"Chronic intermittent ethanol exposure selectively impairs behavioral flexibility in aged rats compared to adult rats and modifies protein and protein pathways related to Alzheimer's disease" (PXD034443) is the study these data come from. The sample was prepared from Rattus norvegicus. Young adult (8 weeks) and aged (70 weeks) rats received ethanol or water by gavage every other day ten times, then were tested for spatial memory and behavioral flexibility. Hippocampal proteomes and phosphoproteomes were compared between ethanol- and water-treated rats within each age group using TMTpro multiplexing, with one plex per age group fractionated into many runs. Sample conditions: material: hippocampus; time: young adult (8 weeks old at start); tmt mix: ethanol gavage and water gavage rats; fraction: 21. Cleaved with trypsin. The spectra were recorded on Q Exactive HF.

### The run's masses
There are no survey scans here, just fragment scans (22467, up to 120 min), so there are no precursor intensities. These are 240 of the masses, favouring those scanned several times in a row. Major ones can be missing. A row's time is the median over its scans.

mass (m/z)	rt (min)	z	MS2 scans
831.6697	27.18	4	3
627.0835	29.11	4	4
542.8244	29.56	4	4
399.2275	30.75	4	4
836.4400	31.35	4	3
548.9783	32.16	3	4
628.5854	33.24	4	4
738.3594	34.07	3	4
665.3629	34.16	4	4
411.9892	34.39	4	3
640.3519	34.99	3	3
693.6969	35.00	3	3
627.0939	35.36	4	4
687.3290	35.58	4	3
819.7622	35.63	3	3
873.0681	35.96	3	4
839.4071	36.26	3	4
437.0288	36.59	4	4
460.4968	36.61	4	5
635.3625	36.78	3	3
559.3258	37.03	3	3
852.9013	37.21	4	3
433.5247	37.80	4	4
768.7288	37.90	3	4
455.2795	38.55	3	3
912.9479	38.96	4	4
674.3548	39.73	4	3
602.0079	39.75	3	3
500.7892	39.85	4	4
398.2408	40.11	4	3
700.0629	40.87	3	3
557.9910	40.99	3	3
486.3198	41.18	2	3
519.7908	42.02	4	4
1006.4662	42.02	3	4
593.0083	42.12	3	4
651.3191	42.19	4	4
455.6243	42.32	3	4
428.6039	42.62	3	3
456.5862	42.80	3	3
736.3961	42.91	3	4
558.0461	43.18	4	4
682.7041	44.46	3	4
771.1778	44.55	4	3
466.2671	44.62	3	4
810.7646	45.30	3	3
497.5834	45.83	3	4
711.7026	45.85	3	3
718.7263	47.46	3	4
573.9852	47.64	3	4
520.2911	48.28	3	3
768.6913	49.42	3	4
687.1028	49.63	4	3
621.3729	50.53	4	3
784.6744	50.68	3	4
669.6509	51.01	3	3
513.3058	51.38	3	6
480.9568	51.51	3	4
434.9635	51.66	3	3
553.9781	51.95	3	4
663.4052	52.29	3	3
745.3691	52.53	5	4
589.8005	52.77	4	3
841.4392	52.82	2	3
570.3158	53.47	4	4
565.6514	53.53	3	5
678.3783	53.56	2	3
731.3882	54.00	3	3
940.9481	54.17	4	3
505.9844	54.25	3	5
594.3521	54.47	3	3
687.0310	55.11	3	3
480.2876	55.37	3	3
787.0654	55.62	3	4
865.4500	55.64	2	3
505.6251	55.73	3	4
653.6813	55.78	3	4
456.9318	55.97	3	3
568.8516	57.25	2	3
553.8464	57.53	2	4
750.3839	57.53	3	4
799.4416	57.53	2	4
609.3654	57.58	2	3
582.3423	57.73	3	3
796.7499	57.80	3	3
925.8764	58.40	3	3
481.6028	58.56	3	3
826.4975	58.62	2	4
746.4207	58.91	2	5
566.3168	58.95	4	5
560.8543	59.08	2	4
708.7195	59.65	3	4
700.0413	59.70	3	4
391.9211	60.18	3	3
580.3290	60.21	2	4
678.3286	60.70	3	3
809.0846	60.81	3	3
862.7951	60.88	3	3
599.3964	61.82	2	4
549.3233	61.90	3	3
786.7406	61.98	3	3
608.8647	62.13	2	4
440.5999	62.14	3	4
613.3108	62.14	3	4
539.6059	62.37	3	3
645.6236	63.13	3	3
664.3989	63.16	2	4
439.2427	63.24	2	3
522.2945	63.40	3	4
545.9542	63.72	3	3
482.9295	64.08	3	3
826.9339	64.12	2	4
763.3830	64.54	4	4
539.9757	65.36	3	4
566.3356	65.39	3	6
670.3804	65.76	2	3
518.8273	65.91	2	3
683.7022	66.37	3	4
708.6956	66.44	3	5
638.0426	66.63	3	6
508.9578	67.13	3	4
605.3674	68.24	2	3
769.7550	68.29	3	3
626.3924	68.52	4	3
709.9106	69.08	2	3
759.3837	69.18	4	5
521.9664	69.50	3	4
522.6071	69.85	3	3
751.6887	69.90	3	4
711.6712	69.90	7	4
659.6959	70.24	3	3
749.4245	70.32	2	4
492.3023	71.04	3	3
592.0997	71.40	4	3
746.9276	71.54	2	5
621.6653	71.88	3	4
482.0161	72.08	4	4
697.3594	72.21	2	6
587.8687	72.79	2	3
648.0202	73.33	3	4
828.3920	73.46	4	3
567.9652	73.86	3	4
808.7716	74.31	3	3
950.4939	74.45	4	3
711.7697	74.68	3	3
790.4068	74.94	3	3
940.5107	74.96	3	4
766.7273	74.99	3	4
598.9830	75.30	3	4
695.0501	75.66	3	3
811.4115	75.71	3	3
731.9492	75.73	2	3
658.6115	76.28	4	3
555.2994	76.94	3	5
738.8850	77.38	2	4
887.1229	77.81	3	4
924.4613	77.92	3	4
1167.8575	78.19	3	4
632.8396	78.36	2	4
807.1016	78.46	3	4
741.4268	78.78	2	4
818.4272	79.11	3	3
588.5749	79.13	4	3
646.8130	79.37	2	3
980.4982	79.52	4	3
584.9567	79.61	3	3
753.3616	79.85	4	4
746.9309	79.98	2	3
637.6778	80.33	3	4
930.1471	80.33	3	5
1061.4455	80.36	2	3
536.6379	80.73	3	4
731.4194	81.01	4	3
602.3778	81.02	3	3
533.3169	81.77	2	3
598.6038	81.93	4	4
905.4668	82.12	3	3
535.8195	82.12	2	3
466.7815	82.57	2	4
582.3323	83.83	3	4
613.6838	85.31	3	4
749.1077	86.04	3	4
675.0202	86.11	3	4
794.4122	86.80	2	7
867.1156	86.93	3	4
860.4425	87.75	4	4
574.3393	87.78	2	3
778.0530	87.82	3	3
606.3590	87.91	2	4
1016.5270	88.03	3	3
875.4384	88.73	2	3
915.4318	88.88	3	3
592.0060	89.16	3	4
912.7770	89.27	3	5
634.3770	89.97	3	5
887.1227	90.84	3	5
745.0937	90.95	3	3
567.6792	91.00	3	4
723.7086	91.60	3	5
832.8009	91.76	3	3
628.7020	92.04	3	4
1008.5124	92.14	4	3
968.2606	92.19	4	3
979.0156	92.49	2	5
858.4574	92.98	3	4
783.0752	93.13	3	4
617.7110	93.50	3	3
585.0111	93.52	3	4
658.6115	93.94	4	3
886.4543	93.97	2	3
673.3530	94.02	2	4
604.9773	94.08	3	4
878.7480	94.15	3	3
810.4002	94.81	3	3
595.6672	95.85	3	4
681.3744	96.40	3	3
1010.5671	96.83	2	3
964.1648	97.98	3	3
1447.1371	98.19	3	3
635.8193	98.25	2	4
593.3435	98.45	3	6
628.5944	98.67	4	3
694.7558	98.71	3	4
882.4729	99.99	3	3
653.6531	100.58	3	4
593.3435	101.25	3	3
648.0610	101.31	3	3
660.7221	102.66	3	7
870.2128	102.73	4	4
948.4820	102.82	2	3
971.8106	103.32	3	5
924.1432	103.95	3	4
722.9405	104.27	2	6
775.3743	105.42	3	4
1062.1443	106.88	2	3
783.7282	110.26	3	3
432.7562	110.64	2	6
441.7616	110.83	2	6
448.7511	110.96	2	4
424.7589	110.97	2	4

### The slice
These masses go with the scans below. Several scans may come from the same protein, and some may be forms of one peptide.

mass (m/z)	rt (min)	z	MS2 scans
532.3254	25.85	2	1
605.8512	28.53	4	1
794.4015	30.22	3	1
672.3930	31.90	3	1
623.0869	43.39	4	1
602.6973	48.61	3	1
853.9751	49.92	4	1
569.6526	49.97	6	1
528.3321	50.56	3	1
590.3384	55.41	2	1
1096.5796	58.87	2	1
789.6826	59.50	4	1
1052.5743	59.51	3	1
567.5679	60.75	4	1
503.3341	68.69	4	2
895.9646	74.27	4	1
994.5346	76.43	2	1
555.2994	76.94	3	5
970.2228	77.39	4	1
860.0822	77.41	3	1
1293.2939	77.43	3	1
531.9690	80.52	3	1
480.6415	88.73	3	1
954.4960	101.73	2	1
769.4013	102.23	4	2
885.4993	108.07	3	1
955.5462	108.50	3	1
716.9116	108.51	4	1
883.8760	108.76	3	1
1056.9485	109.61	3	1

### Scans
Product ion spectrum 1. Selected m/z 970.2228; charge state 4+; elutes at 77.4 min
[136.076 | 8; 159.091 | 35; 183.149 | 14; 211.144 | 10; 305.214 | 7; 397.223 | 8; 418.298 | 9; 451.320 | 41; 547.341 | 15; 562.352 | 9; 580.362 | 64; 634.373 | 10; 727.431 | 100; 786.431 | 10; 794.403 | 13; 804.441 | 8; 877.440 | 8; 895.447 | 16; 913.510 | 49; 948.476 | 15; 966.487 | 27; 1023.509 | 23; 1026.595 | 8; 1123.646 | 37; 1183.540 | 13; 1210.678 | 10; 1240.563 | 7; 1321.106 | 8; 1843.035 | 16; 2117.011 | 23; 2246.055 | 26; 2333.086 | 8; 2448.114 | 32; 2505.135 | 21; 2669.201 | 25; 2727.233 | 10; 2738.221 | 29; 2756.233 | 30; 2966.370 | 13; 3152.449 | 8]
Annotated peaks:
mz,ion
451.320,y1
580.362,y2
727.431,y3
913.510,y4
1026.595,y5
1123.646,y6
1210.678,y7
418.298,b1
547.341,b2
634.373,b3
794.403,b4
895.447,b5
966.487,b6
1023.509,b7
1183.540,b8
1240.563,b9
2117.011,b14
2246.055,b15
2333.086,b16
2448.114,b17
2505.135,b18
562.352,y2-H2O
877.440,b5-H2O
948.476,b6-H2O
2738.221,b20-NH3
183.149,int. PL-CO
211.144,int. PL
397.223,int. PLW
136.076,imm. Y
159.091,imm. W
305.214,whole tag
Sequences that fit:
#1 (tmtpro)-LESC(cam)TAGC(cam)GGEEEK(tmtpro)ESDGYSPLWFEK(tmtpro): 0.99
Source protein: Oxysterol-binding protein (Osbp2, D3ZHG4)

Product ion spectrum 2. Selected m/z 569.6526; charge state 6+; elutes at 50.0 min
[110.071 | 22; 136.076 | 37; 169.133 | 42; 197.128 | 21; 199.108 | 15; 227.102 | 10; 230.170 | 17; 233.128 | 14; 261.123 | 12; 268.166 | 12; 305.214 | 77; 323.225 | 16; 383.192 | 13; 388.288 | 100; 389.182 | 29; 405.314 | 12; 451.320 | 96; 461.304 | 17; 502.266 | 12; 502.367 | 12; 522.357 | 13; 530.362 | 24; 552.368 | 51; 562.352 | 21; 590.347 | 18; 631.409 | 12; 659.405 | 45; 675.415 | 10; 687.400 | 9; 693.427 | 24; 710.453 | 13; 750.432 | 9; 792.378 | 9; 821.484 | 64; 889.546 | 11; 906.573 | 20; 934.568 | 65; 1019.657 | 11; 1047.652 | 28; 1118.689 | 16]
Annotated peaks:
mz,ion
451.320,y1
552.368,y2
530.362,b2
693.427,b3
821.484,b4
934.568,b5
1047.652,b6
1118.689,b7
750.432,y4-H2O
675.415,b3-H2O
405.314,a1
502.367,a2
906.573,a5
1019.657,a6
169.133,int. PV-CO
197.128,int. PV
199.108,int. EP-CO
227.102,int. EP
233.128,int. PY-CO
261.123,int. PY
268.166,int. PVA
383.192,int. PVAD
389.182,int. PYQ
502.266,int. PYQL
562.352,int. EK(tmtpro)
659.405,int. PEK(tmtpro)
136.076,imm. Y
305.214,whole tag
Sequences that fit:
#1 K(tmtpro)PYQLIAQDNEPEK(tmtpro)PVADSETK(tmtpro): 0.90
Source protein: Excitatory amino acid transporter 1 (Slc1a3, P24942)

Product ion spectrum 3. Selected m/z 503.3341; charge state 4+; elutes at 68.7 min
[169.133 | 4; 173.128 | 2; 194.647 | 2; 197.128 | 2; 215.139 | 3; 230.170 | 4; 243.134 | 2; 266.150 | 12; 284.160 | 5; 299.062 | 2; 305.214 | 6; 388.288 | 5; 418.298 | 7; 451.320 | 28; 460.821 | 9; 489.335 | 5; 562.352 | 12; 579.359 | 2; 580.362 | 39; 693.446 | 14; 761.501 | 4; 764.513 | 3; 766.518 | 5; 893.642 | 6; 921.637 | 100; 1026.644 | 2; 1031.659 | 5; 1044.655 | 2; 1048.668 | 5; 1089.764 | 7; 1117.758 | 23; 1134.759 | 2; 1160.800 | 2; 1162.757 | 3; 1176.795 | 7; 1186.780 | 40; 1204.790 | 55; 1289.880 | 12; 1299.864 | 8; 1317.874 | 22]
Annotated peaks:
mz,ion
451.320,y1
580.362,y2
693.446,y3
761.501,y8^2+
418.298,b1
489.335,b2
921.637,b3
1117.758,b5
1204.790,b6
1317.874,b7
562.352,y2-H2O
1186.780,b6-H2O
1299.864,b7-H2O
893.642,a3
1089.764,a5
1176.795,a6
1289.880,a7
169.133,int. PV-CO
197.128,int. PV
215.139,int. LE-CO
243.134,int. LE
266.150,int. PVS-H2O
284.160,int. PVS
305.214,whole tag
Sequences that fit:
#1 (tmtpro)-IAK(tmtpro)PVSLLEK(tmtpro): 0.99
Source protein: Myc box-dependent-interacting protein 1 (Bin1, O08839)

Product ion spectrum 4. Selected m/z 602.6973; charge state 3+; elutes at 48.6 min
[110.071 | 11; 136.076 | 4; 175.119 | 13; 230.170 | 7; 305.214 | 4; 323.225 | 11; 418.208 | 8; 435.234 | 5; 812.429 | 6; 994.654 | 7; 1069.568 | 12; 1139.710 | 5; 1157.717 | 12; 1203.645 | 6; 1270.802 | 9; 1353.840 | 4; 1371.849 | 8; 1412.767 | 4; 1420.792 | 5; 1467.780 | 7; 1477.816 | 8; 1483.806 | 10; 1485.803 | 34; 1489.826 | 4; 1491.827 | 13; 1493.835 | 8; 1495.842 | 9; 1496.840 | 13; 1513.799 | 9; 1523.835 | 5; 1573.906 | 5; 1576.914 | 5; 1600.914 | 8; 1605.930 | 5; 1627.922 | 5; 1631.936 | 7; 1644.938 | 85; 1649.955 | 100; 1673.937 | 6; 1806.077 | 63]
Annotated peaks:
mz,ion
175.119,y1
435.234,y3
812.429,y6
1069.568,y9
994.654,b4
1157.717,b5
1270.802,b6
1371.849,b7
418.208,y3-NH3
1139.710,b5-H2O
1353.840,b7-H2O
1806.077,parent
136.076,imm. Y
305.214,whole tag
Sequences that fit:
#1 (tmtpro)-K(tmtpro)GTVYLTPYR: 0.99
Source protein: WW domain-binding protein 2 (Wbp2, Q8R478)

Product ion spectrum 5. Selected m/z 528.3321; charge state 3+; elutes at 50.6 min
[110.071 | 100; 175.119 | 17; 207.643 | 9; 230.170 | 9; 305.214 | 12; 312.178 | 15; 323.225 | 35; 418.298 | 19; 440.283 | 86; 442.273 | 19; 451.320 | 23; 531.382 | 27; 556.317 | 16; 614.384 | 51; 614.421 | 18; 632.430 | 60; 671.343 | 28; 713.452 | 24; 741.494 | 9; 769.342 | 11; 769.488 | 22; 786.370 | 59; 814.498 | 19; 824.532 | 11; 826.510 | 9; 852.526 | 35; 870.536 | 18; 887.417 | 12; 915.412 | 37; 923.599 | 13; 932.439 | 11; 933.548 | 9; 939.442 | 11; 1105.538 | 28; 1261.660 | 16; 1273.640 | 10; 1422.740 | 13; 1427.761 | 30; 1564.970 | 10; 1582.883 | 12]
Annotated peaks:
mz,ion
451.320,y1
614.384,y2
713.452,y3
814.498,y4
418.298,b1
531.382,b2
632.430,b3
769.488,b4
870.536,b5
933.548,y5-H2O
614.421,b3-H2O
852.526,b5-H2O
741.494,a4
110.071,imm. H
305.214,whole tag
Sequences that fit:
#1 (tmtpro)-LLTHTVYK(tmtpro): 0.99
Source protein: Multiple C2 and transmembrane domain-containing protein 1 (Mctp1, D4ABL6)

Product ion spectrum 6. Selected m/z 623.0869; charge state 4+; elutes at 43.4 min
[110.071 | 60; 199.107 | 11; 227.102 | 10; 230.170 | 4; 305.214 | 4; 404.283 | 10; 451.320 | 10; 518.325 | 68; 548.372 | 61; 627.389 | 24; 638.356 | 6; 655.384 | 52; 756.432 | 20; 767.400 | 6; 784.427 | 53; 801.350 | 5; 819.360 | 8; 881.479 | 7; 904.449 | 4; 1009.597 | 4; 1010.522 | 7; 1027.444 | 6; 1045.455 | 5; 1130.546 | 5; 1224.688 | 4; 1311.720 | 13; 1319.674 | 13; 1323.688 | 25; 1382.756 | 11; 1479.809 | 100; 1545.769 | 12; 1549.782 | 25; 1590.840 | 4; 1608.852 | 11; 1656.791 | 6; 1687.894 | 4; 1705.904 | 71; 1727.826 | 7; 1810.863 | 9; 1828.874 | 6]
Annotated peaks: nothing assigned
Sequences that fit: none found

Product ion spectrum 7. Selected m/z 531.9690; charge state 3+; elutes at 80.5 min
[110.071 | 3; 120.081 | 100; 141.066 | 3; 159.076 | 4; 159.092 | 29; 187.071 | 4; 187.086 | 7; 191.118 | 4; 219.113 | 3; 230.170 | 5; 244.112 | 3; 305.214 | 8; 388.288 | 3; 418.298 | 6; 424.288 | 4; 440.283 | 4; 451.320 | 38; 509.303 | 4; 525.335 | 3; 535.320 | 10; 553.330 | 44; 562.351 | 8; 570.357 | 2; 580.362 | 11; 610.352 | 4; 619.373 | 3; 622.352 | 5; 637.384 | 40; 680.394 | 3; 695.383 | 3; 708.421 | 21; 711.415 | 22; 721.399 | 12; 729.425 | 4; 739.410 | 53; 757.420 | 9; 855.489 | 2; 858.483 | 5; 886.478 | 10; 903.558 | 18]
Annotated peaks:
mz,ion
451.320,y1
580.362,y2
637.384,y3
708.421,y4
855.489,y5
553.330,b2
739.410,b3
886.478,b4
562.351,y2-H2O
619.373,y3-H2O
535.320,b2-H2O
721.399,b3-H2O
424.288,a1
525.335,a2
711.415,a3
858.483,a4
159.076,int. GE-CO
187.071,int. GE
191.118,int. FA-CO
219.113,int. FA
120.081,imm. F
159.092,imm. W
305.214,whole tag
Sequences that fit:
#1 (tmtpro)-FTWFAGEK(tmtpro): 0.99
Source protein: Glutathione S-transferase Mu 5 (Gstm5, Q9Z1B2)

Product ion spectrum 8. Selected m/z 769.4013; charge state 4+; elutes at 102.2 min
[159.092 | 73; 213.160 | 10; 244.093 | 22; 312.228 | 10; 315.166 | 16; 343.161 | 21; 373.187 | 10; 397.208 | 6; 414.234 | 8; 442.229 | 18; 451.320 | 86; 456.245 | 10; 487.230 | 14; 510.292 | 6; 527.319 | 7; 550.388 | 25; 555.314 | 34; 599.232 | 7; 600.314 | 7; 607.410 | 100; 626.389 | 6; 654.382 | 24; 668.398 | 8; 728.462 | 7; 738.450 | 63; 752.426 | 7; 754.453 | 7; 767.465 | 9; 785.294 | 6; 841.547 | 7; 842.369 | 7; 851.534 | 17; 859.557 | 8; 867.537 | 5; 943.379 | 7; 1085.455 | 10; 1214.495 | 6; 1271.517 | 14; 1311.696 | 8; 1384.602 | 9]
Annotated peaks:
mz,ion
451.320,y1
550.388,y2
607.410,y3
738.450,y4
851.534,y5
244.093,b3
343.161,b4
442.229,b5
555.314,b6
654.382,b7
767.465,b8
315.166,a4
414.234,a5
527.319,a6
626.389,a7
213.160,int. VL
312.228,int. VVL
373.187,int. PFQ
487.230,int. PFQN
599.232,int. PEEQD
159.092,imm. W
Sequences that fit:
#1 AGDVVLVIPFQNPEEQDEGWLMGVK(tmtpro): 0.90
Source protein: Myc box-dependent-interacting protein 1 (Bin1, O08839)

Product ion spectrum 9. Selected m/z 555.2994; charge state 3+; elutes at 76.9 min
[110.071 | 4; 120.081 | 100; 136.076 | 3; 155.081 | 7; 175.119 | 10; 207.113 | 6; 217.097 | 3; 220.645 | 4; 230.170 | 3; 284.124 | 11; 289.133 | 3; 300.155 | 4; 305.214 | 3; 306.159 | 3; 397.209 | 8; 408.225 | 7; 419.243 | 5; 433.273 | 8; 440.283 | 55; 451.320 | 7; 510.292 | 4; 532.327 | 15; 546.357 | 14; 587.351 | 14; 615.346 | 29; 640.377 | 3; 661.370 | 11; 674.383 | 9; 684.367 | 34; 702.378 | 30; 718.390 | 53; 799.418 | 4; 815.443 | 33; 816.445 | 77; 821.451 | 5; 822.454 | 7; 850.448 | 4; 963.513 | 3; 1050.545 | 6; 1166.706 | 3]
Annotated peaks:
mz,ion
175.119,y1
306.159,y2
419.243,y3
532.327,y4
661.370,y5
718.390,y6
815.443,y7
408.225,y7^2+
615.346,b2
702.378,b3
289.133,y2-NH3
684.367,b3-H2O
440.283,a1
587.351,a2
674.383,a3
155.081,int. PG
284.124,int. PGE
300.155,int. GEL
397.209,int. PGEL
510.292,int. PGELL
120.081,imm. F
136.076,imm. Y
305.214,whole tag
Sequences that fit:
#1 (tmtpro)-YFSFPGELLMR: 0.99
Source protein: Excitatory amino acid transporter 1 (Slc1a3, P24942) (or a close relative)

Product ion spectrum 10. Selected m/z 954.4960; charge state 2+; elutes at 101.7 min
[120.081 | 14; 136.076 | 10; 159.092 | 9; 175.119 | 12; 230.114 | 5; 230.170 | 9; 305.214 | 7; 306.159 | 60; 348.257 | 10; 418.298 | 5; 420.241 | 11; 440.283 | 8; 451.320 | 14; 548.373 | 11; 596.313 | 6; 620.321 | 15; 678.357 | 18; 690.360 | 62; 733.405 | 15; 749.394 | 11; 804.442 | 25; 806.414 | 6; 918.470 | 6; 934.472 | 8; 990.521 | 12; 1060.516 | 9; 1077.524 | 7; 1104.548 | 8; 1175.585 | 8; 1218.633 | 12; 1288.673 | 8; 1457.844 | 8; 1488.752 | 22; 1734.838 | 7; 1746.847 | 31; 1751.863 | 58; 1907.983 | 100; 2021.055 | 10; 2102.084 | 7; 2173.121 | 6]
Annotated peaks:
mz,ion
175.119,y1
306.159,y2
690.360,y6
918.470,y8
1104.548,y9
1175.585,y10
1288.673,y11
1488.752,y13
420.241,b1
620.321,b3
733.405,b4
804.442,b5
990.521,b6
1218.633,b8
1907.983,parent
159.092,imm. W
305.214,whole tag
Sequences that fit:
#1 (tmtpro)-DAELAWIDGVLDMR: 0.99
Source protein: Cleavage and polyadenylation specificity factor subunit 2 (Cpsf2, A0A0G2KA08)

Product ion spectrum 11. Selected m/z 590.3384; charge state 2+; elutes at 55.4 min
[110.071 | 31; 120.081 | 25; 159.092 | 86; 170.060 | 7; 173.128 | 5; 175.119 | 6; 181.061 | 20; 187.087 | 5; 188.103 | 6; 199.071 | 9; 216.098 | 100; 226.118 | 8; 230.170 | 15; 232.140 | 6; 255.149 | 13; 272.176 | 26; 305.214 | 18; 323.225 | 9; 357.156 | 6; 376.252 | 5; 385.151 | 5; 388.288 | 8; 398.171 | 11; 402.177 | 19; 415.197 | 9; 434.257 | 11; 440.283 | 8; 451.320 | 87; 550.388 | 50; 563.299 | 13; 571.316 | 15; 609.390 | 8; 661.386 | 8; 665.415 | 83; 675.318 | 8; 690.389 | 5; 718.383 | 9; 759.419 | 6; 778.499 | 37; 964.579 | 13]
Annotated peaks:
mz,ion
451.320,y1
550.388,y2
665.415,y3
778.499,y4
964.579,y5
216.098,b2
402.177,b3
199.071,b2-NH3
385.151,b3-NH3
188.103,a2
415.197,int. WLD
159.092,imm. W
305.214,whole tag
Sequences that fit:
#1 SQWLDVK(tmtpro): 0.99
Source protein: Glutathione S-transferase Mu 5 (Gstm5, Q9Z1B2)

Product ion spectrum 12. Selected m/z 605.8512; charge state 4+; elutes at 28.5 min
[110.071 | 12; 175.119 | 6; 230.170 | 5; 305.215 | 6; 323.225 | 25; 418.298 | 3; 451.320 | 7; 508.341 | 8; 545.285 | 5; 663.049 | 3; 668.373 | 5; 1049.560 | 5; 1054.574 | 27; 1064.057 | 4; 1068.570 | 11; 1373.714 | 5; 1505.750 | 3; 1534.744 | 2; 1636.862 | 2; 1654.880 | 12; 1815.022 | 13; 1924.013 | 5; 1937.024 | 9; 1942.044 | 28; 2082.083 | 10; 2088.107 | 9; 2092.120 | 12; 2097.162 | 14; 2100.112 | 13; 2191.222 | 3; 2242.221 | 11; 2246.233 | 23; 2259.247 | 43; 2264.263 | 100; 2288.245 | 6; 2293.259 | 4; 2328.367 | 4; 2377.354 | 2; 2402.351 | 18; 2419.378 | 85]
Annotated peaks: nothing assigned
Sequences that fit: unknown

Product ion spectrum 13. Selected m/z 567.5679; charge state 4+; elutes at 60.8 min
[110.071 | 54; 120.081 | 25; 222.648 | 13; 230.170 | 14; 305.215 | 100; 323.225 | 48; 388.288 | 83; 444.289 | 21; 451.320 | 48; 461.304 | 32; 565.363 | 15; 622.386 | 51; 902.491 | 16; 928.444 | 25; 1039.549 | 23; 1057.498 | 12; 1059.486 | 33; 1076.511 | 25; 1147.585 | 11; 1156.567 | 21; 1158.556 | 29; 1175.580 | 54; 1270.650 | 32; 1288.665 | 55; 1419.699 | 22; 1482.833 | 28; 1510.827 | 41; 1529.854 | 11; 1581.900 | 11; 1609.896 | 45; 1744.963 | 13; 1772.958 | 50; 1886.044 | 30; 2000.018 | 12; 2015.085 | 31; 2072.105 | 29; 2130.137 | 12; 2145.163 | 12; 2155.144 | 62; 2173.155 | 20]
Annotated peaks:
mz,ion
451.320,y1
565.363,y2
622.386,y3
1076.511,b7
1175.580,b8
1288.665,b9
1419.699,b10
928.444,b6-NH3
1059.486,b7-NH3
1158.556,b8-NH3
1270.650,b9-H2O
1147.585,a8
110.071,imm. H
305.215,whole tag
Sequences that fit:
#1 (tmtpro)-QHSSSNMVIMLIGNK(tmtpro): 0.99
Source protein: RAB2B, member RAS oncogene family (Rab2b, A0A8I6G3N4)

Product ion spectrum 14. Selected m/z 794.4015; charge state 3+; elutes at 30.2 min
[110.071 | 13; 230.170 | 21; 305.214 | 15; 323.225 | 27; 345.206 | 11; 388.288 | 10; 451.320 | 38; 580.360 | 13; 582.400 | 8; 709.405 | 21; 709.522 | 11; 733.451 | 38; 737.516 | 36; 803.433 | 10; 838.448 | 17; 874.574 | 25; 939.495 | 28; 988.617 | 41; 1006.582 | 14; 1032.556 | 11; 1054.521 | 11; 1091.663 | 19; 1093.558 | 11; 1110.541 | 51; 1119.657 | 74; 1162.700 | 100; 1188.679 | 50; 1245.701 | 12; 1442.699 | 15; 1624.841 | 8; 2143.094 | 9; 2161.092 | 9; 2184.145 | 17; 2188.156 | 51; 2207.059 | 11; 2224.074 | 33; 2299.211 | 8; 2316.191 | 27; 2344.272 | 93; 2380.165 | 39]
Annotated peaks:
mz,ion
451.320,y1
580.360,y2
709.405,y3
838.448,y4
939.495,y5
1054.521,y6
737.516,b1
874.574,b2
988.617,b3
1119.657,b4
1442.699,b7
709.522,a1
1091.663,a4
110.071,imm. H
305.214,whole tag
Sequences that fit:
#1 (tmtpro)-K(tmtpro)HNMC(triox)GDTEEEK(tmtpro): 0.85
Source protein: Glutathione S-transferase Mu 5 (Gstm5, Q9Z1B2)

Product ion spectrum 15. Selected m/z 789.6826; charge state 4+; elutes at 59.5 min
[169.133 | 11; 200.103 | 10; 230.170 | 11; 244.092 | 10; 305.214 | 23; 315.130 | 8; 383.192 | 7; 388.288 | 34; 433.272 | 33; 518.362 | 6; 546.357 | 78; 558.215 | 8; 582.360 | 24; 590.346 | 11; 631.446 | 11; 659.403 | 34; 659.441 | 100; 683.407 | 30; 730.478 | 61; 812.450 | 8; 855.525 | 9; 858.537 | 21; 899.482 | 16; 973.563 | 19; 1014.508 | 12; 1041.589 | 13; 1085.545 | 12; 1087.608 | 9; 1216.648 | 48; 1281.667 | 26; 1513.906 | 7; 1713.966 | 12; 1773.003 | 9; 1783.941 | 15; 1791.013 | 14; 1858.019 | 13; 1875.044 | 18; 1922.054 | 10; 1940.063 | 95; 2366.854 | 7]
Annotated peaks:
mz,ion
582.360,y2
683.407,y3
812.450,y4
899.482,y5
1014.508,y6
1085.545,y7
1281.667,y9
1713.966,y10
1940.063,y12
433.272,b1
546.357,b2
659.441,b3
730.478,b4
858.537,b5
973.563,b6
1087.608,b7
1216.648,b8
1875.044,b11
1922.054,y12-H2O
1858.019,b11-NH3
518.362,a2
631.446,a3
200.103,int. AQ
244.092,int. QD
315.130,int. AQD
383.192,int. PVAD
659.403,int. PEK(tmtpro)
855.525,int. PEK(tmtpro)PV
305.214,whole tag
Sequences that fit:
#1 (tmtpro)-QLIAQDNEPEK(tmtpro)PVADSETK(tmtpro)M: 0.99
Source protein: Excitatory amino acid transporter 1 (Slc1a3, P24942)

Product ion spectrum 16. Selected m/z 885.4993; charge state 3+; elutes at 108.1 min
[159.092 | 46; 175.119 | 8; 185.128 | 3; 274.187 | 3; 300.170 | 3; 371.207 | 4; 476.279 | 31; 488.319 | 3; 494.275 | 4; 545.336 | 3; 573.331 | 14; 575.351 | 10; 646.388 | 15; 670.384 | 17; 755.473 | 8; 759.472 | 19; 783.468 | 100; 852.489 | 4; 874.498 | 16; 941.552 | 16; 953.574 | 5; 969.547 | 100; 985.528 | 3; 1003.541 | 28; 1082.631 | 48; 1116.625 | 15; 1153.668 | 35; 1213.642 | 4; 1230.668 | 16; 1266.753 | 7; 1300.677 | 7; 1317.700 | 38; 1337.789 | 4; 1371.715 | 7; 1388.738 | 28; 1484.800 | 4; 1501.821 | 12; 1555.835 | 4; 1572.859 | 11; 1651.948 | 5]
Annotated peaks:
mz,ion
175.119,y1
274.187,y2
488.319,y4
575.351,y5
646.388,y6
759.472,y7
874.498,y8
1003.541,y9
1116.625,y10
1230.668,y11
1317.700,y12
1388.738,y13
1501.821,y14
1572.859,y15
476.279,b2
573.331,b3
670.384,b4
783.468,b5
969.547,b6
1082.631,b7
1153.668,b8
1266.753,b9
1337.789,b10
1651.948,b13
985.528,y9-H2O
1213.642,y11-NH3
1300.677,y12-NH3
1371.715,y13-NH3
1484.800,y14-NH3
1555.835,y15-NH3
545.336,a3
755.473,a5
941.552,a6
185.128,int. LA
300.170,int. LW
371.207,int. WLA
494.275,int. PPLW
159.092,imm. W
Sequences that fit:
#1 (tmtpro)-GNPPLWLALASNLEDIASTLVR: 0.99
Source protein: Ankyrin repeat and FYVE domain containing 1 (Ankfy1, A0A8I5Y6Q8)

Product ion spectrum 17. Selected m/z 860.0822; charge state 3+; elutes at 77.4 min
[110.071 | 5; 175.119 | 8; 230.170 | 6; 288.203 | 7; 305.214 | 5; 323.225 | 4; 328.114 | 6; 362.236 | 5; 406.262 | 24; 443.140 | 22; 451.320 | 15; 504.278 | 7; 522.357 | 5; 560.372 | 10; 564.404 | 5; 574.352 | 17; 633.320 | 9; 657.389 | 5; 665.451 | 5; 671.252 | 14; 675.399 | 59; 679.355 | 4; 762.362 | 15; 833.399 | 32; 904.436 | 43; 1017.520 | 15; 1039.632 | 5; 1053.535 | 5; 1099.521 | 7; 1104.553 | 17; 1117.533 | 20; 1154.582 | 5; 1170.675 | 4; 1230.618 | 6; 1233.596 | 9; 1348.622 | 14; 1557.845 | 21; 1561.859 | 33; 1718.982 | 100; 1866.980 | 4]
Annotated peaks:
mz,ion
175.119,y1
288.203,y2
504.278,y4
633.320,y5
762.362,y6
833.399,y7
904.436,y8
1017.520,y9
1104.553,y10
1233.596,y11
1348.622,y12
406.262,b1
574.352,b3
675.399,b4
1117.533,b8
1230.618,b9
657.389,b4-H2O
1099.521,b8-H2O
328.114,int. PDD
443.140,int. PDDD
671.252,int. PDDDLD
305.214,whole tag
Sequences that fit:
#1 (tmtpro)-TPATPDDDLDESLAAEESELR: 0.99
Source protein: Janus kinase and microtubule interacting protein 2 (Jakmip2, A0A0G2JT21)
Apparently also in the isolation window: (tmtpro)-GWMSSSLTLK(tmtpro), charge 2, m/z 859.49; its peaks: y1 451.320, y2 564.404, y3 665.451, b3 679.355, y7 1039.632, b7 1053.535, b8 1154.582, y8 1170.675

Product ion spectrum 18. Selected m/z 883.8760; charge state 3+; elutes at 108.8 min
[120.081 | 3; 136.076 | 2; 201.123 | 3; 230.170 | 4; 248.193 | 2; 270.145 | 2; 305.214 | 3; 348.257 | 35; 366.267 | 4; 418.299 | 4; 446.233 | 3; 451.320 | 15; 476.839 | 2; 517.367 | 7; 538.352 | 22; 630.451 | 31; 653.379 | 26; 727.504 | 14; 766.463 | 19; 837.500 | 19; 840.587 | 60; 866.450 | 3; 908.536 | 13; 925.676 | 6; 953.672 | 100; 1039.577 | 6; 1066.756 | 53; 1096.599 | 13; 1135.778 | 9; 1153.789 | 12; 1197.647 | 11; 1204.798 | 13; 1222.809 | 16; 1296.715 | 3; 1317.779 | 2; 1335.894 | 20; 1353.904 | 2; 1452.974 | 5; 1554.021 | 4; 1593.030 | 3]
Annotated peaks:
mz,ion
451.320,y1
538.352,y2
653.379,y3
766.463,y4
837.500,y5
908.536,y6
1039.577,y7
1096.599,y8
1197.647,y9
1296.715,y10
418.299,b1
517.367,b2
630.451,b3
727.504,b4
840.587,b5
953.672,b6
1066.756,b7
1153.789,b8
1353.904,b10
1452.974,b11
1554.021,b12
1135.778,b8-H2O
1222.809,b9-H2O
1335.894,b10-H2O
1593.030,b13-H2O
925.676,a6
201.123,int. IS
305.214,whole tag
Sequences that fit:
#1 (tmtpro)-LVLPLIISSLVTGMAALDSK(tmtpro): 0.99
Source protein: Excitatory amino acid transporter 1 (Slc1a3, P24942)

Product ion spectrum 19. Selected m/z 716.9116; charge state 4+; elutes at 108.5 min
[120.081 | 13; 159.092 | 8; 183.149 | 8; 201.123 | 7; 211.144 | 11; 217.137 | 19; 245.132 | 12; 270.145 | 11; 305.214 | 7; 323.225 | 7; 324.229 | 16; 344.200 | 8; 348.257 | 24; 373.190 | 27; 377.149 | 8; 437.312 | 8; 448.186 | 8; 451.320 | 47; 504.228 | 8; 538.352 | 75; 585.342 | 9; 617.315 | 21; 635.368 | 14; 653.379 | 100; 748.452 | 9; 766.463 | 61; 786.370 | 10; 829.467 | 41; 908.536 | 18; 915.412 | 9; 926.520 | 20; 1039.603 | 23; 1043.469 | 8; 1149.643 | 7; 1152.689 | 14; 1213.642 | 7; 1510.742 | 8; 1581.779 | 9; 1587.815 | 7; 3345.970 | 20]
Compared with scan 18, the neutral mass is about 215.01 Da heavier. The peaks in common include scan 18's y1, y2, y3, y4 and y6.
Annotated peaks:
mz,ion
451.320,y1
538.352,y2
653.379,y3
766.463,y4
908.536,y6
1213.642,y9
245.132,b2
373.190,b3
504.228,b4
617.315,b5
829.467,b7
926.520,b8
1039.603,b9
1152.689,b10
635.368,y3-H2O
748.452,y4-H2O
1149.643,y9-CH4SO
217.137,a2
183.149,int. LP-CO
201.123,int. IS
211.144,int. LP
324.229,int. LPL
344.200,int. MLV
377.149,int. TGM(ox)A
437.312,int. LPLI
305.214,whole tag
Sequences that fit:
#1 MLQMLVLPLIISSLVTGM(ox)AALDSK(tmtpro): 0.99
Source protein: Excitatory amino acid transporter 1 (Slc1a3, P24942)

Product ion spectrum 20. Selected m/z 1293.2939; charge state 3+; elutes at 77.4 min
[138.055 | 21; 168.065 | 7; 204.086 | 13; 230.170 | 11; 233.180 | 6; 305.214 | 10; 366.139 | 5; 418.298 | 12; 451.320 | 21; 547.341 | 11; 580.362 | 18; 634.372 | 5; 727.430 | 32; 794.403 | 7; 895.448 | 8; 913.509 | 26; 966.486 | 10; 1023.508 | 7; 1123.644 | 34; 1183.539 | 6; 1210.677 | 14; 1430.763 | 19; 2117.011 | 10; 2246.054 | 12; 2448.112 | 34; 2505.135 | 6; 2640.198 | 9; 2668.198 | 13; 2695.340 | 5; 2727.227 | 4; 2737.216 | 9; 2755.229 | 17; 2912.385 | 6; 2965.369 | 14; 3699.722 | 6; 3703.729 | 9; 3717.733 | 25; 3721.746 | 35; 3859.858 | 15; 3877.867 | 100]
Same neutral mass as scan 1, in a different charge state and at about the same time. The peaks in common include scan 1's b17, b18, y1, y2, y3, y4, y6 and y7.
Annotated peaks:
mz,ion
451.320,y1
580.362,y2
727.430,y3
913.509,y4
1123.644,y6
1210.677,y7
1430.763,y9
2695.340,y18
2912.385,y20
418.298,b1
547.341,b2
634.372,b3
794.403,b4
895.448,b5
966.486,b6
1023.508,b7
1183.539,b8
2117.011,b14
2246.054,b15
2448.112,b17
2505.135,b18
2668.198,b19
2755.229,b20
2965.369,b22
2737.216,b20-H2O
2640.198,a19
2727.227,a20
3877.867,parent
305.214,whole tag
Sequences that fit:
#1 (tmtpro)-LESC(cam)TAGC(cam)GGEEEK(tmtpro)ESDGYSPLWFEK(tmtpro): 0.99
Source protein: Oxysterol-binding protein (Osbp2, D3ZHG4)

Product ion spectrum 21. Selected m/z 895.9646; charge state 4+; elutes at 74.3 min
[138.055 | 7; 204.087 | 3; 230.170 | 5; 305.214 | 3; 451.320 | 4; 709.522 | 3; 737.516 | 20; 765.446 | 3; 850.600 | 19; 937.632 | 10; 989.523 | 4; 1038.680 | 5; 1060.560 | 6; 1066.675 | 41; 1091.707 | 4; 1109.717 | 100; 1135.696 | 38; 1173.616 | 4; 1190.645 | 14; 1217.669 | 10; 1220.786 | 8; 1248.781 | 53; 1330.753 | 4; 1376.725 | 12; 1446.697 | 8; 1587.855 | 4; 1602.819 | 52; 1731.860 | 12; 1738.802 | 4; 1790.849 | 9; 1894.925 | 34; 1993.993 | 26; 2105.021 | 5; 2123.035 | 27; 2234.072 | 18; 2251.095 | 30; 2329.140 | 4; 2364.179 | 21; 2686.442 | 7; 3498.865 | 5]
Annotated peaks:
mz,ion
451.320,y1
765.446,y4
1190.645,y8
1376.725,y9
1602.819,y11
1731.860,y12
1894.925,y13
1993.993,y14
2123.035,y15
2251.095,y16
2364.179,y17
737.516,b1
850.600,b2
937.632,b3
1066.675,b4
1217.669,b5
1330.753,b6
1587.855,b8
1173.616,y8-NH3
2105.021,y15-H2O
2234.072,y16-NH3
709.522,a1
1038.680,a4
305.214,whole tag
Sequences that fit:
#1 (tmtpro)-K(tmtpro)LSEC(triox)LQEVYEPEWPGRDEANK(tmtpro): 0.90
Source protein: Myc box-dependent-interacting protein 1 (Bin1, O08839)

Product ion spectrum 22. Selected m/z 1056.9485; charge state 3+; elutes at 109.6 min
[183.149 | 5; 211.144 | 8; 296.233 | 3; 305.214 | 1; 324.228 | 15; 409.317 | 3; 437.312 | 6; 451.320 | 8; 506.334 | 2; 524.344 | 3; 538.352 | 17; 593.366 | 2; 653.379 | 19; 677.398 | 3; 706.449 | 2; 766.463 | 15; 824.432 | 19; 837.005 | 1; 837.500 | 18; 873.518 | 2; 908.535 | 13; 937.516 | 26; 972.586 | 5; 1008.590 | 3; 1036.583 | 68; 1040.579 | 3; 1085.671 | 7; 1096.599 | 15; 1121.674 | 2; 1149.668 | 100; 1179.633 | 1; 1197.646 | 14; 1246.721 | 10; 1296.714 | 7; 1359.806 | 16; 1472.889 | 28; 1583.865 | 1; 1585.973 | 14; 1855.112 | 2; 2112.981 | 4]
Against scan 19, the neutral mass is about 304.21 Da heavier. Recurring here: scan 19's y1, y2, y3, y4 and y6. Shifted by that mass: scan 19's b3 to 677.398.
Annotated peaks:
mz,ion
451.320,y1
538.352,y2
653.379,y3
766.463,y4
837.500,y5
908.535,y6
1096.599,y8
1197.646,y9
1296.714,y10
1583.865,y13
677.398,b3
824.432,b4
937.516,b5
1036.583,b6
1149.668,b7
1246.721,b8
1359.806,b9
1472.889,b10
1585.973,b11
1179.633,y9-H2O
873.518,b5-CH4SO
972.586,b6-CH4SO
1085.671,b7-CH4SO
1855.112,b14-H2O
1008.590,a6
1121.674,a7
183.149,int. LP-CO
211.144,int. LP
324.228,int. LPL
437.312,int. LPLI
524.344,int. PLIIS
305.214,whole tag
Sequences that fit:
#1 (tmtpro)-MLQM(ox)LVLPLIISSLVTGMAALDSK(tmtpro): 0.95
Source protein: Excitatory amino acid transporter 1 (Slc1a3, P24942)

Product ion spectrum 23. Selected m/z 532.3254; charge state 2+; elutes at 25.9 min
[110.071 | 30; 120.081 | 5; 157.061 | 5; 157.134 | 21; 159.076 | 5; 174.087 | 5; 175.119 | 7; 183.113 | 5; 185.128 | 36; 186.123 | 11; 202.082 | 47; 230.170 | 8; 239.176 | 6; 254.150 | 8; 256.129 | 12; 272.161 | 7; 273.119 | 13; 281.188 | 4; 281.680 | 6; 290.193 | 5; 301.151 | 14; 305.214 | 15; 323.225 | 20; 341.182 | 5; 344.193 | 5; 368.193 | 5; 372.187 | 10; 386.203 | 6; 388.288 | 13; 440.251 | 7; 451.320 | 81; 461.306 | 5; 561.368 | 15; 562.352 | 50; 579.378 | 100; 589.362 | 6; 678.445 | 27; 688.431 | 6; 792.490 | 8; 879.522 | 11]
Annotated peaks:
mz,ion
451.320,y1
579.378,y2
678.445,y3
792.490,y4
879.522,y5
185.128,b2
272.161,b3
386.203,b4
561.368,y2-H2O
562.352,y2-NH3
254.150,b3-H2O
368.193,b4-H2O
157.134,a2
159.076,int. AS
174.087,int. SN-CO
202.082,int. SN
273.119,int. ASN
301.151,int. SNV
372.187,int. ASNV
305.214,whole tag
Sequences that fit:
#1 IASNVQK(tmtpro): 0.99
Source protein: Myc box-dependent-interacting protein 1 (Bin1, O08839)

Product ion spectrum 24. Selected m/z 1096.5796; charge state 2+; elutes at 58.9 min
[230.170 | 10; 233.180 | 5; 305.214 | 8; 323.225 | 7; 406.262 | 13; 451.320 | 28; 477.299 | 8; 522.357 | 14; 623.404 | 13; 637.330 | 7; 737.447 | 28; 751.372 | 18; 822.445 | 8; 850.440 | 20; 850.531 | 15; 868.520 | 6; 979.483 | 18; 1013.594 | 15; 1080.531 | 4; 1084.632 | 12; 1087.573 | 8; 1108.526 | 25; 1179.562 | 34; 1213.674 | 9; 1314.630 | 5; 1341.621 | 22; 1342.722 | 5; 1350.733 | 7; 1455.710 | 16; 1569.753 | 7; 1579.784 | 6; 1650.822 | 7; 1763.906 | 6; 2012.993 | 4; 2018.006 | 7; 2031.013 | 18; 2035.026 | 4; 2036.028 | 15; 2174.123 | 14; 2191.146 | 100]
Annotated peaks:
mz,ion
451.320,y1
522.357,y2
623.404,y3
737.447,y4
850.531,y5
1013.594,y6
1084.632,y7
1213.674,y8
1342.722,y9
406.262,b1
477.299,b2
637.330,b3
751.372,b4
850.440,b5
979.483,b6
1108.526,b7
1179.562,b8
1455.710,b10
1569.753,b11
822.445,a5
1080.531,a7
1087.573,parent-H2O^2+
305.214,whole tag
Sequences that fit:
#1 (tmtpro)-TAC(cam)NVEEAYINTAK(tmtpro): 0.99
Source protein: RAB2B, member RAS oncogene family (Rab2b, A0A8I6G3N4)

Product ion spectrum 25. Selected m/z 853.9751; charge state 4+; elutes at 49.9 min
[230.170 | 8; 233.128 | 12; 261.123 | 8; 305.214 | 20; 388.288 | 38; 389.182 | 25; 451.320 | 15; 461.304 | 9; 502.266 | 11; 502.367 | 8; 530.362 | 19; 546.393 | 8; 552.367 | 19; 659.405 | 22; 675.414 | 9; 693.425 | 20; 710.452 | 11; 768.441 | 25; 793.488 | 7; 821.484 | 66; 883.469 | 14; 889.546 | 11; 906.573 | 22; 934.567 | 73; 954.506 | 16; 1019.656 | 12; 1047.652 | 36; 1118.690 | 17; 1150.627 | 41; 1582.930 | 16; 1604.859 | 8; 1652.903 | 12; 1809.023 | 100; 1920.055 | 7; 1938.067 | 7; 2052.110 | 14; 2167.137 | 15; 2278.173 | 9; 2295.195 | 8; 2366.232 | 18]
Same neutral mass as scan 2, in a different charge state and at about the same time. Recurring here: that scan's b2, b3, b4, b5, b6, b7, y1 and y2.
Annotated peaks:
mz,ion
451.320,y1
552.367,y2
768.441,y4
883.469,y5
954.506,y6
1150.627,y8
1582.930,y9
1809.023,y11
1938.067,y12
2052.110,y13
2167.137,y14
2295.195,y15
2366.232,y16
530.362,b2
693.425,b3
821.484,b4
934.567,b5
1047.652,b6
1118.690,b7
1604.859,b11
1920.055,y12-H2O
2278.173,y15-NH3
675.414,b3-H2O
502.367,a2
793.488,a4
906.573,a5
1019.656,a6
233.128,int. PY-CO
261.123,int. PY
389.182,int. PYQ
502.266,int. PYQL
659.405,int. PEK(tmtpro)
305.214,whole tag
Sequences that fit:
#1 K(tmtpro)PYQLIAQDNEPEK(tmtpro)PVADSETK(tmtpro): 0.98
Source protein: Excitatory amino acid transporter 1 (Slc1a3, P24942)

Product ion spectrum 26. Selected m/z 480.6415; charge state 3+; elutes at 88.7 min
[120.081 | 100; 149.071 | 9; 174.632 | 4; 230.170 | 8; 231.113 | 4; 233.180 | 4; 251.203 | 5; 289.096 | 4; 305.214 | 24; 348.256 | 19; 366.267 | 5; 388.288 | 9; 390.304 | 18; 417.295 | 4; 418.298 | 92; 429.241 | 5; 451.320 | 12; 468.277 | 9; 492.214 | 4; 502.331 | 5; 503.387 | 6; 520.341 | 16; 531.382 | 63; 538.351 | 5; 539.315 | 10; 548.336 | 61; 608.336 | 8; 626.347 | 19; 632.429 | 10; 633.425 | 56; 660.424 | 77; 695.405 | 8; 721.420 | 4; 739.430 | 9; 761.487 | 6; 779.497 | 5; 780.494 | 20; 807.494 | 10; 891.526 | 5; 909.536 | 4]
Annotated peaks:
mz,ion
451.320,y1
520.341,y2
633.425,y3
780.494,y4
909.536,y5
418.298,b1
531.382,b2
660.424,b3
807.494,b4
502.331,y2-H2O
891.526,y5-H2O
390.304,a1
503.387,a2
632.429,a3
779.497,a4
120.081,imm. F
305.214,whole tag
Sequences that fit:
#1 (tmtpro)-ILEFLS(-h2o)K(tmtpro): 0.80
#2 (tmtpro)-LIEFLS(-h2o)K(tmtpro): 0.05
Leucine and isoleucine cannot be told apart here.
Source protein: DNA mismatch repair protein Msh2 (Msh2, P54275)

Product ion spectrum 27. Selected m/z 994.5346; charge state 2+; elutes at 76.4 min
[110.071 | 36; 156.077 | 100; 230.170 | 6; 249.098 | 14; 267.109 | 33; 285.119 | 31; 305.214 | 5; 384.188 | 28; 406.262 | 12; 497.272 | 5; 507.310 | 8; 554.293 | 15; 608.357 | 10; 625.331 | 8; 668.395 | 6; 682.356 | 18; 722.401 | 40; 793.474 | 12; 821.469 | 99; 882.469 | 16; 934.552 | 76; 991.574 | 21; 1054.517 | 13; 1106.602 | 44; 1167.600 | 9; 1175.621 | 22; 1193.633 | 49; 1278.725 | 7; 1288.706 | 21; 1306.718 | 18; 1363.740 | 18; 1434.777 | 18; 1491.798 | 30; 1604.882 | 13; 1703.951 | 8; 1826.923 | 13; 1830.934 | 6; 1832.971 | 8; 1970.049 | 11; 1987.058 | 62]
Annotated peaks:
mz,ion
156.077,y1
285.119,y2
384.188,y3
497.272,y4
554.293,y5
625.331,y6
682.356,y7
882.469,y9
1054.517,y11
1167.600,y12
406.262,b1
507.310,b2
608.357,b3
722.401,b4
821.469,b5
934.552,b6
991.574,b7
1106.602,b8
1193.633,b9
1306.718,b10
1363.740,b11
1434.777,b12
1491.798,b13
1604.882,b14
1703.951,b15
267.109,y2-H2O
1175.621,b9-H2O
1288.706,b10-H2O
793.474,a5
1278.725,a10
110.071,imm. H
305.214,whole tag
Sequences that fit:
#1 (tmtpro)-TTTNVLGDSLGAGIVEH: 0.99
Source protein: Excitatory amino acid transporter 1 (Slc1a3, P24942)

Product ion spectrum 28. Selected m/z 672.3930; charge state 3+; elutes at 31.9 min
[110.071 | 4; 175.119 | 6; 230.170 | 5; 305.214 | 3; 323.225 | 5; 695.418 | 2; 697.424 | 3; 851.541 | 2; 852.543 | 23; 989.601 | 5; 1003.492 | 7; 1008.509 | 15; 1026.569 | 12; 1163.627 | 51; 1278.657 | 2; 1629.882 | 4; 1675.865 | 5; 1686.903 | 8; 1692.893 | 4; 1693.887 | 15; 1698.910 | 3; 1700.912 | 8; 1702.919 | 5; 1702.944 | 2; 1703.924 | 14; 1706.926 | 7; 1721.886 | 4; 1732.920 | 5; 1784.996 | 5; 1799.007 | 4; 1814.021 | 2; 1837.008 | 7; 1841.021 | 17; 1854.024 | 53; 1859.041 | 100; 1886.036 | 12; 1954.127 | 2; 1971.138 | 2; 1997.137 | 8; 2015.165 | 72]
Annotated peaks:
mz,ion
175.119,y1
1278.657,y12
1841.021,b12
2015.165,parent
305.214,whole tag
Sequences that fit:
#1 (tmtpro)-K(tmtpro)SWRGAGTLSSTR: 0.40
Source protein: RCG44124, isoform CRA_a (rCG_44124, A6J6U3), if the peptide is right

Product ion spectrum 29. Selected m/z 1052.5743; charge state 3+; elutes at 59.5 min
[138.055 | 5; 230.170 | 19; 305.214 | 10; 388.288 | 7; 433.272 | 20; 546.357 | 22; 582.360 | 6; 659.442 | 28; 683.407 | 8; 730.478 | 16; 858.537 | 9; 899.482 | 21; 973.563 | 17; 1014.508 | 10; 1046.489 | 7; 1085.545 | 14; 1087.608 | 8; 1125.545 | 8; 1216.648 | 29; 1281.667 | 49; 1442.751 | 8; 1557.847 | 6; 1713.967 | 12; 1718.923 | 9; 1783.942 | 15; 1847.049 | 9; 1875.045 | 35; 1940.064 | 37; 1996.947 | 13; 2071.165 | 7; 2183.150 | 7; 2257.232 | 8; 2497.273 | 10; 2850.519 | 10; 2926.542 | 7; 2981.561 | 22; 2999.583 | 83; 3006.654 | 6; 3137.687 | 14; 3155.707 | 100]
The same neutral mass as scan 15, at another charge and at about the same time. The peaks in common include that scan's y2, y3, y5, y6, y7, y9, y10 and y12.
Annotated peaks:
mz,ion
582.360,y2
683.407,y3
899.482,y5
1014.508,y6
1085.545,y7
1281.667,y9
1713.967,y10
1940.064,y12
2183.150,y14
2497.273,y17
433.272,b1
546.357,b2
659.442,b3
730.478,b4
858.537,b5
973.563,b6
1087.608,b7
1216.648,b8
1442.751,b10
1875.045,b11
2071.165,b13
2257.232,b15
3006.654,b19
1847.049,a11
3155.707,parent
305.214,whole tag
Sequences that fit:
#1 (tmtpro)-QLIAQDNEPEK(tmtpro)PVADSETK(tmtpro)M: 0.99
Source protein: Excitatory amino acid transporter 1 (Slc1a3, P24942)

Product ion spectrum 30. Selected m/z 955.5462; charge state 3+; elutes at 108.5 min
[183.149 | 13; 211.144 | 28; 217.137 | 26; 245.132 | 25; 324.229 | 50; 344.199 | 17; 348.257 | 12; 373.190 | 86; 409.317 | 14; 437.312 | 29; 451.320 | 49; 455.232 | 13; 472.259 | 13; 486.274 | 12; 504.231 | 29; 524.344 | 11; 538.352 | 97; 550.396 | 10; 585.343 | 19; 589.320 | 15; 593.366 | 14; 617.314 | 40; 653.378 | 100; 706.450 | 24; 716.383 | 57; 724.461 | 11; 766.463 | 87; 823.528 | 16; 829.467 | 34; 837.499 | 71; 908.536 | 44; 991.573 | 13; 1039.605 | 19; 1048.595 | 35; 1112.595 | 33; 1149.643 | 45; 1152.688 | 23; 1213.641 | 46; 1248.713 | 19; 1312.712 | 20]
The same neutral mass as scan 19, at another charge and at about the same time. Recurring here: scan 19's b9, b10, y1, y2, y3, y4, y6 and y9.
Annotated peaks:
mz,ion
451.320,y1
538.352,y2
653.378,y3
766.463,y4
837.499,y5
908.536,y6
1112.595,y8
1213.641,y9
1312.712,y10
245.132,b2
373.190,b3
504.231,b4
617.314,b5
716.383,b6
829.467,b7
1039.605,b9
1152.688,b10
991.573,y7-CH4SO
1048.595,y8-CH4SO
1149.643,y9-CH4SO
1248.713,y10-CH4SO
217.137,a2
589.320,a5
183.149,int. LP-CO
211.144,int. LP
324.229,int. LPL
344.199,int. MLV
437.312,int. LPLI
472.259,int. QMLV
486.274,int. LQML
524.344,int. PLIIS
Sequences that fit:
#1 MLQMLVLPLIISSLVTGM(ox)AALDSK(tmtpro): 0.99
Source protein: Excitatory amino acid transporter 1 (Slc1a3, P24942)

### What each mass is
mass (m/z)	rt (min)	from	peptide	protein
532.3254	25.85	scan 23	IASNVQK(tmtpro)	Bin1
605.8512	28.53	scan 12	no label	-
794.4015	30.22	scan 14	(tmtpro)-K(tmtpro)HNMC(triox)GDTEEEK(tmtpro)	Gstm5
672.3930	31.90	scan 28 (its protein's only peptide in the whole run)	(tmtpro)-K(tmtpro)SWRGAGTLSSTR (only a guess)	RCG44124, isoform CRA_a (A6J6U3), if the peptide is right (rests on one peptide)
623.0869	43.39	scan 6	no label	-
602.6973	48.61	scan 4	(tmtpro)-K(tmtpro)GTVYLTPYR	Wbp2
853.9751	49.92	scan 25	K(tmtpro)PYQLIAQDNEPEK(tmtpro)PVADSETK(tmtpro)	Slc1a3
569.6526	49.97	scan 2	K(tmtpro)PYQLIAQDNEPEK(tmtpro)PVADSETK(tmtpro)	Slc1a3
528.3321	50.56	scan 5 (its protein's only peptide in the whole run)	(tmtpro)-LLTHTVYK(tmtpro)	Mctp1 (rests on one peptide)
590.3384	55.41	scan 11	SQWLDVK(tmtpro)	Gstm5
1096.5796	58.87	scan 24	(tmtpro)-TAC(cam)NVEEAYINTAK(tmtpro)	Rab2b
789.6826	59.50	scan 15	(tmtpro)-QLIAQDNEPEK(tmtpro)PVADSETK(tmtpro)M	Slc1a3
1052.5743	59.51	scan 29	(tmtpro)-QLIAQDNEPEK(tmtpro)PVADSETK(tmtpro)M	Slc1a3
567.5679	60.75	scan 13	(tmtpro)-QHSSSNMVIMLIGNK(tmtpro)	Rab2b
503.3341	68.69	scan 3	(tmtpro)-IAK(tmtpro)PVSLLEK(tmtpro)	Bin1
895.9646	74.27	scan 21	(tmtpro)-K(tmtpro)LSEC(triox)LQEVYEPEWPGRDEANK(tmtpro)	Bin1
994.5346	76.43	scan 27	(tmtpro)-TTTNVLGDSLGAGIVEH	Slc1a3
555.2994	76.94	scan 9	(tmtpro)-YFSFPGELLMR	Slc1a3 (or a close relative)
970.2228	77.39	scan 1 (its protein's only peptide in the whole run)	(tmtpro)-LESC(cam)TAGC(cam)GGEEEK(tmtpro)ESDGYSPLWFEK(tmtpro)	Osbp2 (rests on one peptide)
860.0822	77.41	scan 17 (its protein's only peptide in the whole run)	(tmtpro)-TPATPDDDLDESLAAEESELR	Jakmip2 (rests on one peptide)
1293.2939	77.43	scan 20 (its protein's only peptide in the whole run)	(tmtpro)-LESC(cam)TAGC(cam)GGEEEK(tmtpro)ESDGYSPLWFEK(tmtpro)	Osbp2 (rests on one peptide)
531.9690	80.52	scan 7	(tmtpro)-FTWFAGEK(tmtpro)	Gstm5
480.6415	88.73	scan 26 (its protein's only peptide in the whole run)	(tmtpro)-ILEFLS(-h2o)K(tmtpro) (I or L uncertain)	Msh2 (rests on one peptide)
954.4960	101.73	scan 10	(tmtpro)-DAELAWIDGVLDMR	Cpsf2
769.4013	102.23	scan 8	AGDVVLVIPFQNPEEQDEGWLMGVK(tmtpro)	Bin1
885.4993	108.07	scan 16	(tmtpro)-GNPPLWLALASNLEDIASTLVR	Ankfy1
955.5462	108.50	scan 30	MLQMLVLPLIISSLVTGM(ox)AALDSK(tmtpro)	Slc1a3
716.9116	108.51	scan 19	MLQMLVLPLIISSLVTGM(ox)AALDSK(tmtpro)	Slc1a3
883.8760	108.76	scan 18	(tmtpro)-LVLPLIISSLVTGMAALDSK(tmtpro)	Slc1a3
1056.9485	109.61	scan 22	(tmtpro)-MLQM(ox)LVLPLIISSLVTGMAALDSK(tmtpro)	Slc1a3

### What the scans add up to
- Scans 2, 9, 15, 18, 19, 22, 25, 27, 29 and 30: 6 peptides of Excitatory amino acid transporter 1 (Slc1a3, P24942). These scans cover residues 80-114, 480-496 and 521-543 of its 543 residues. 1 of the peptides could also come from a close relative.
- Scans 3, 8, 21 and 23: 4 peptides of Myc box-dependent-interacting protein 1 (Bin1, O08839). These scans cover residues 14-20, 81-102, 171-180 and 538-562 of its 588 residues.
- Scans 7, 11 and 14: 3 peptides of Glutathione S-transferase Mu 5 (Gstm5, Q9Z1B2). These scans cover residues 48-54, 87-98 and 149-156 of its 225 residues.
- Scans 13 and 24: 2 peptides of RAB2B, member RAS oncogene family (Rab2b, A0A8I6G3N4). These scans cover residues 116-130 and 162-175 of its 225 residues.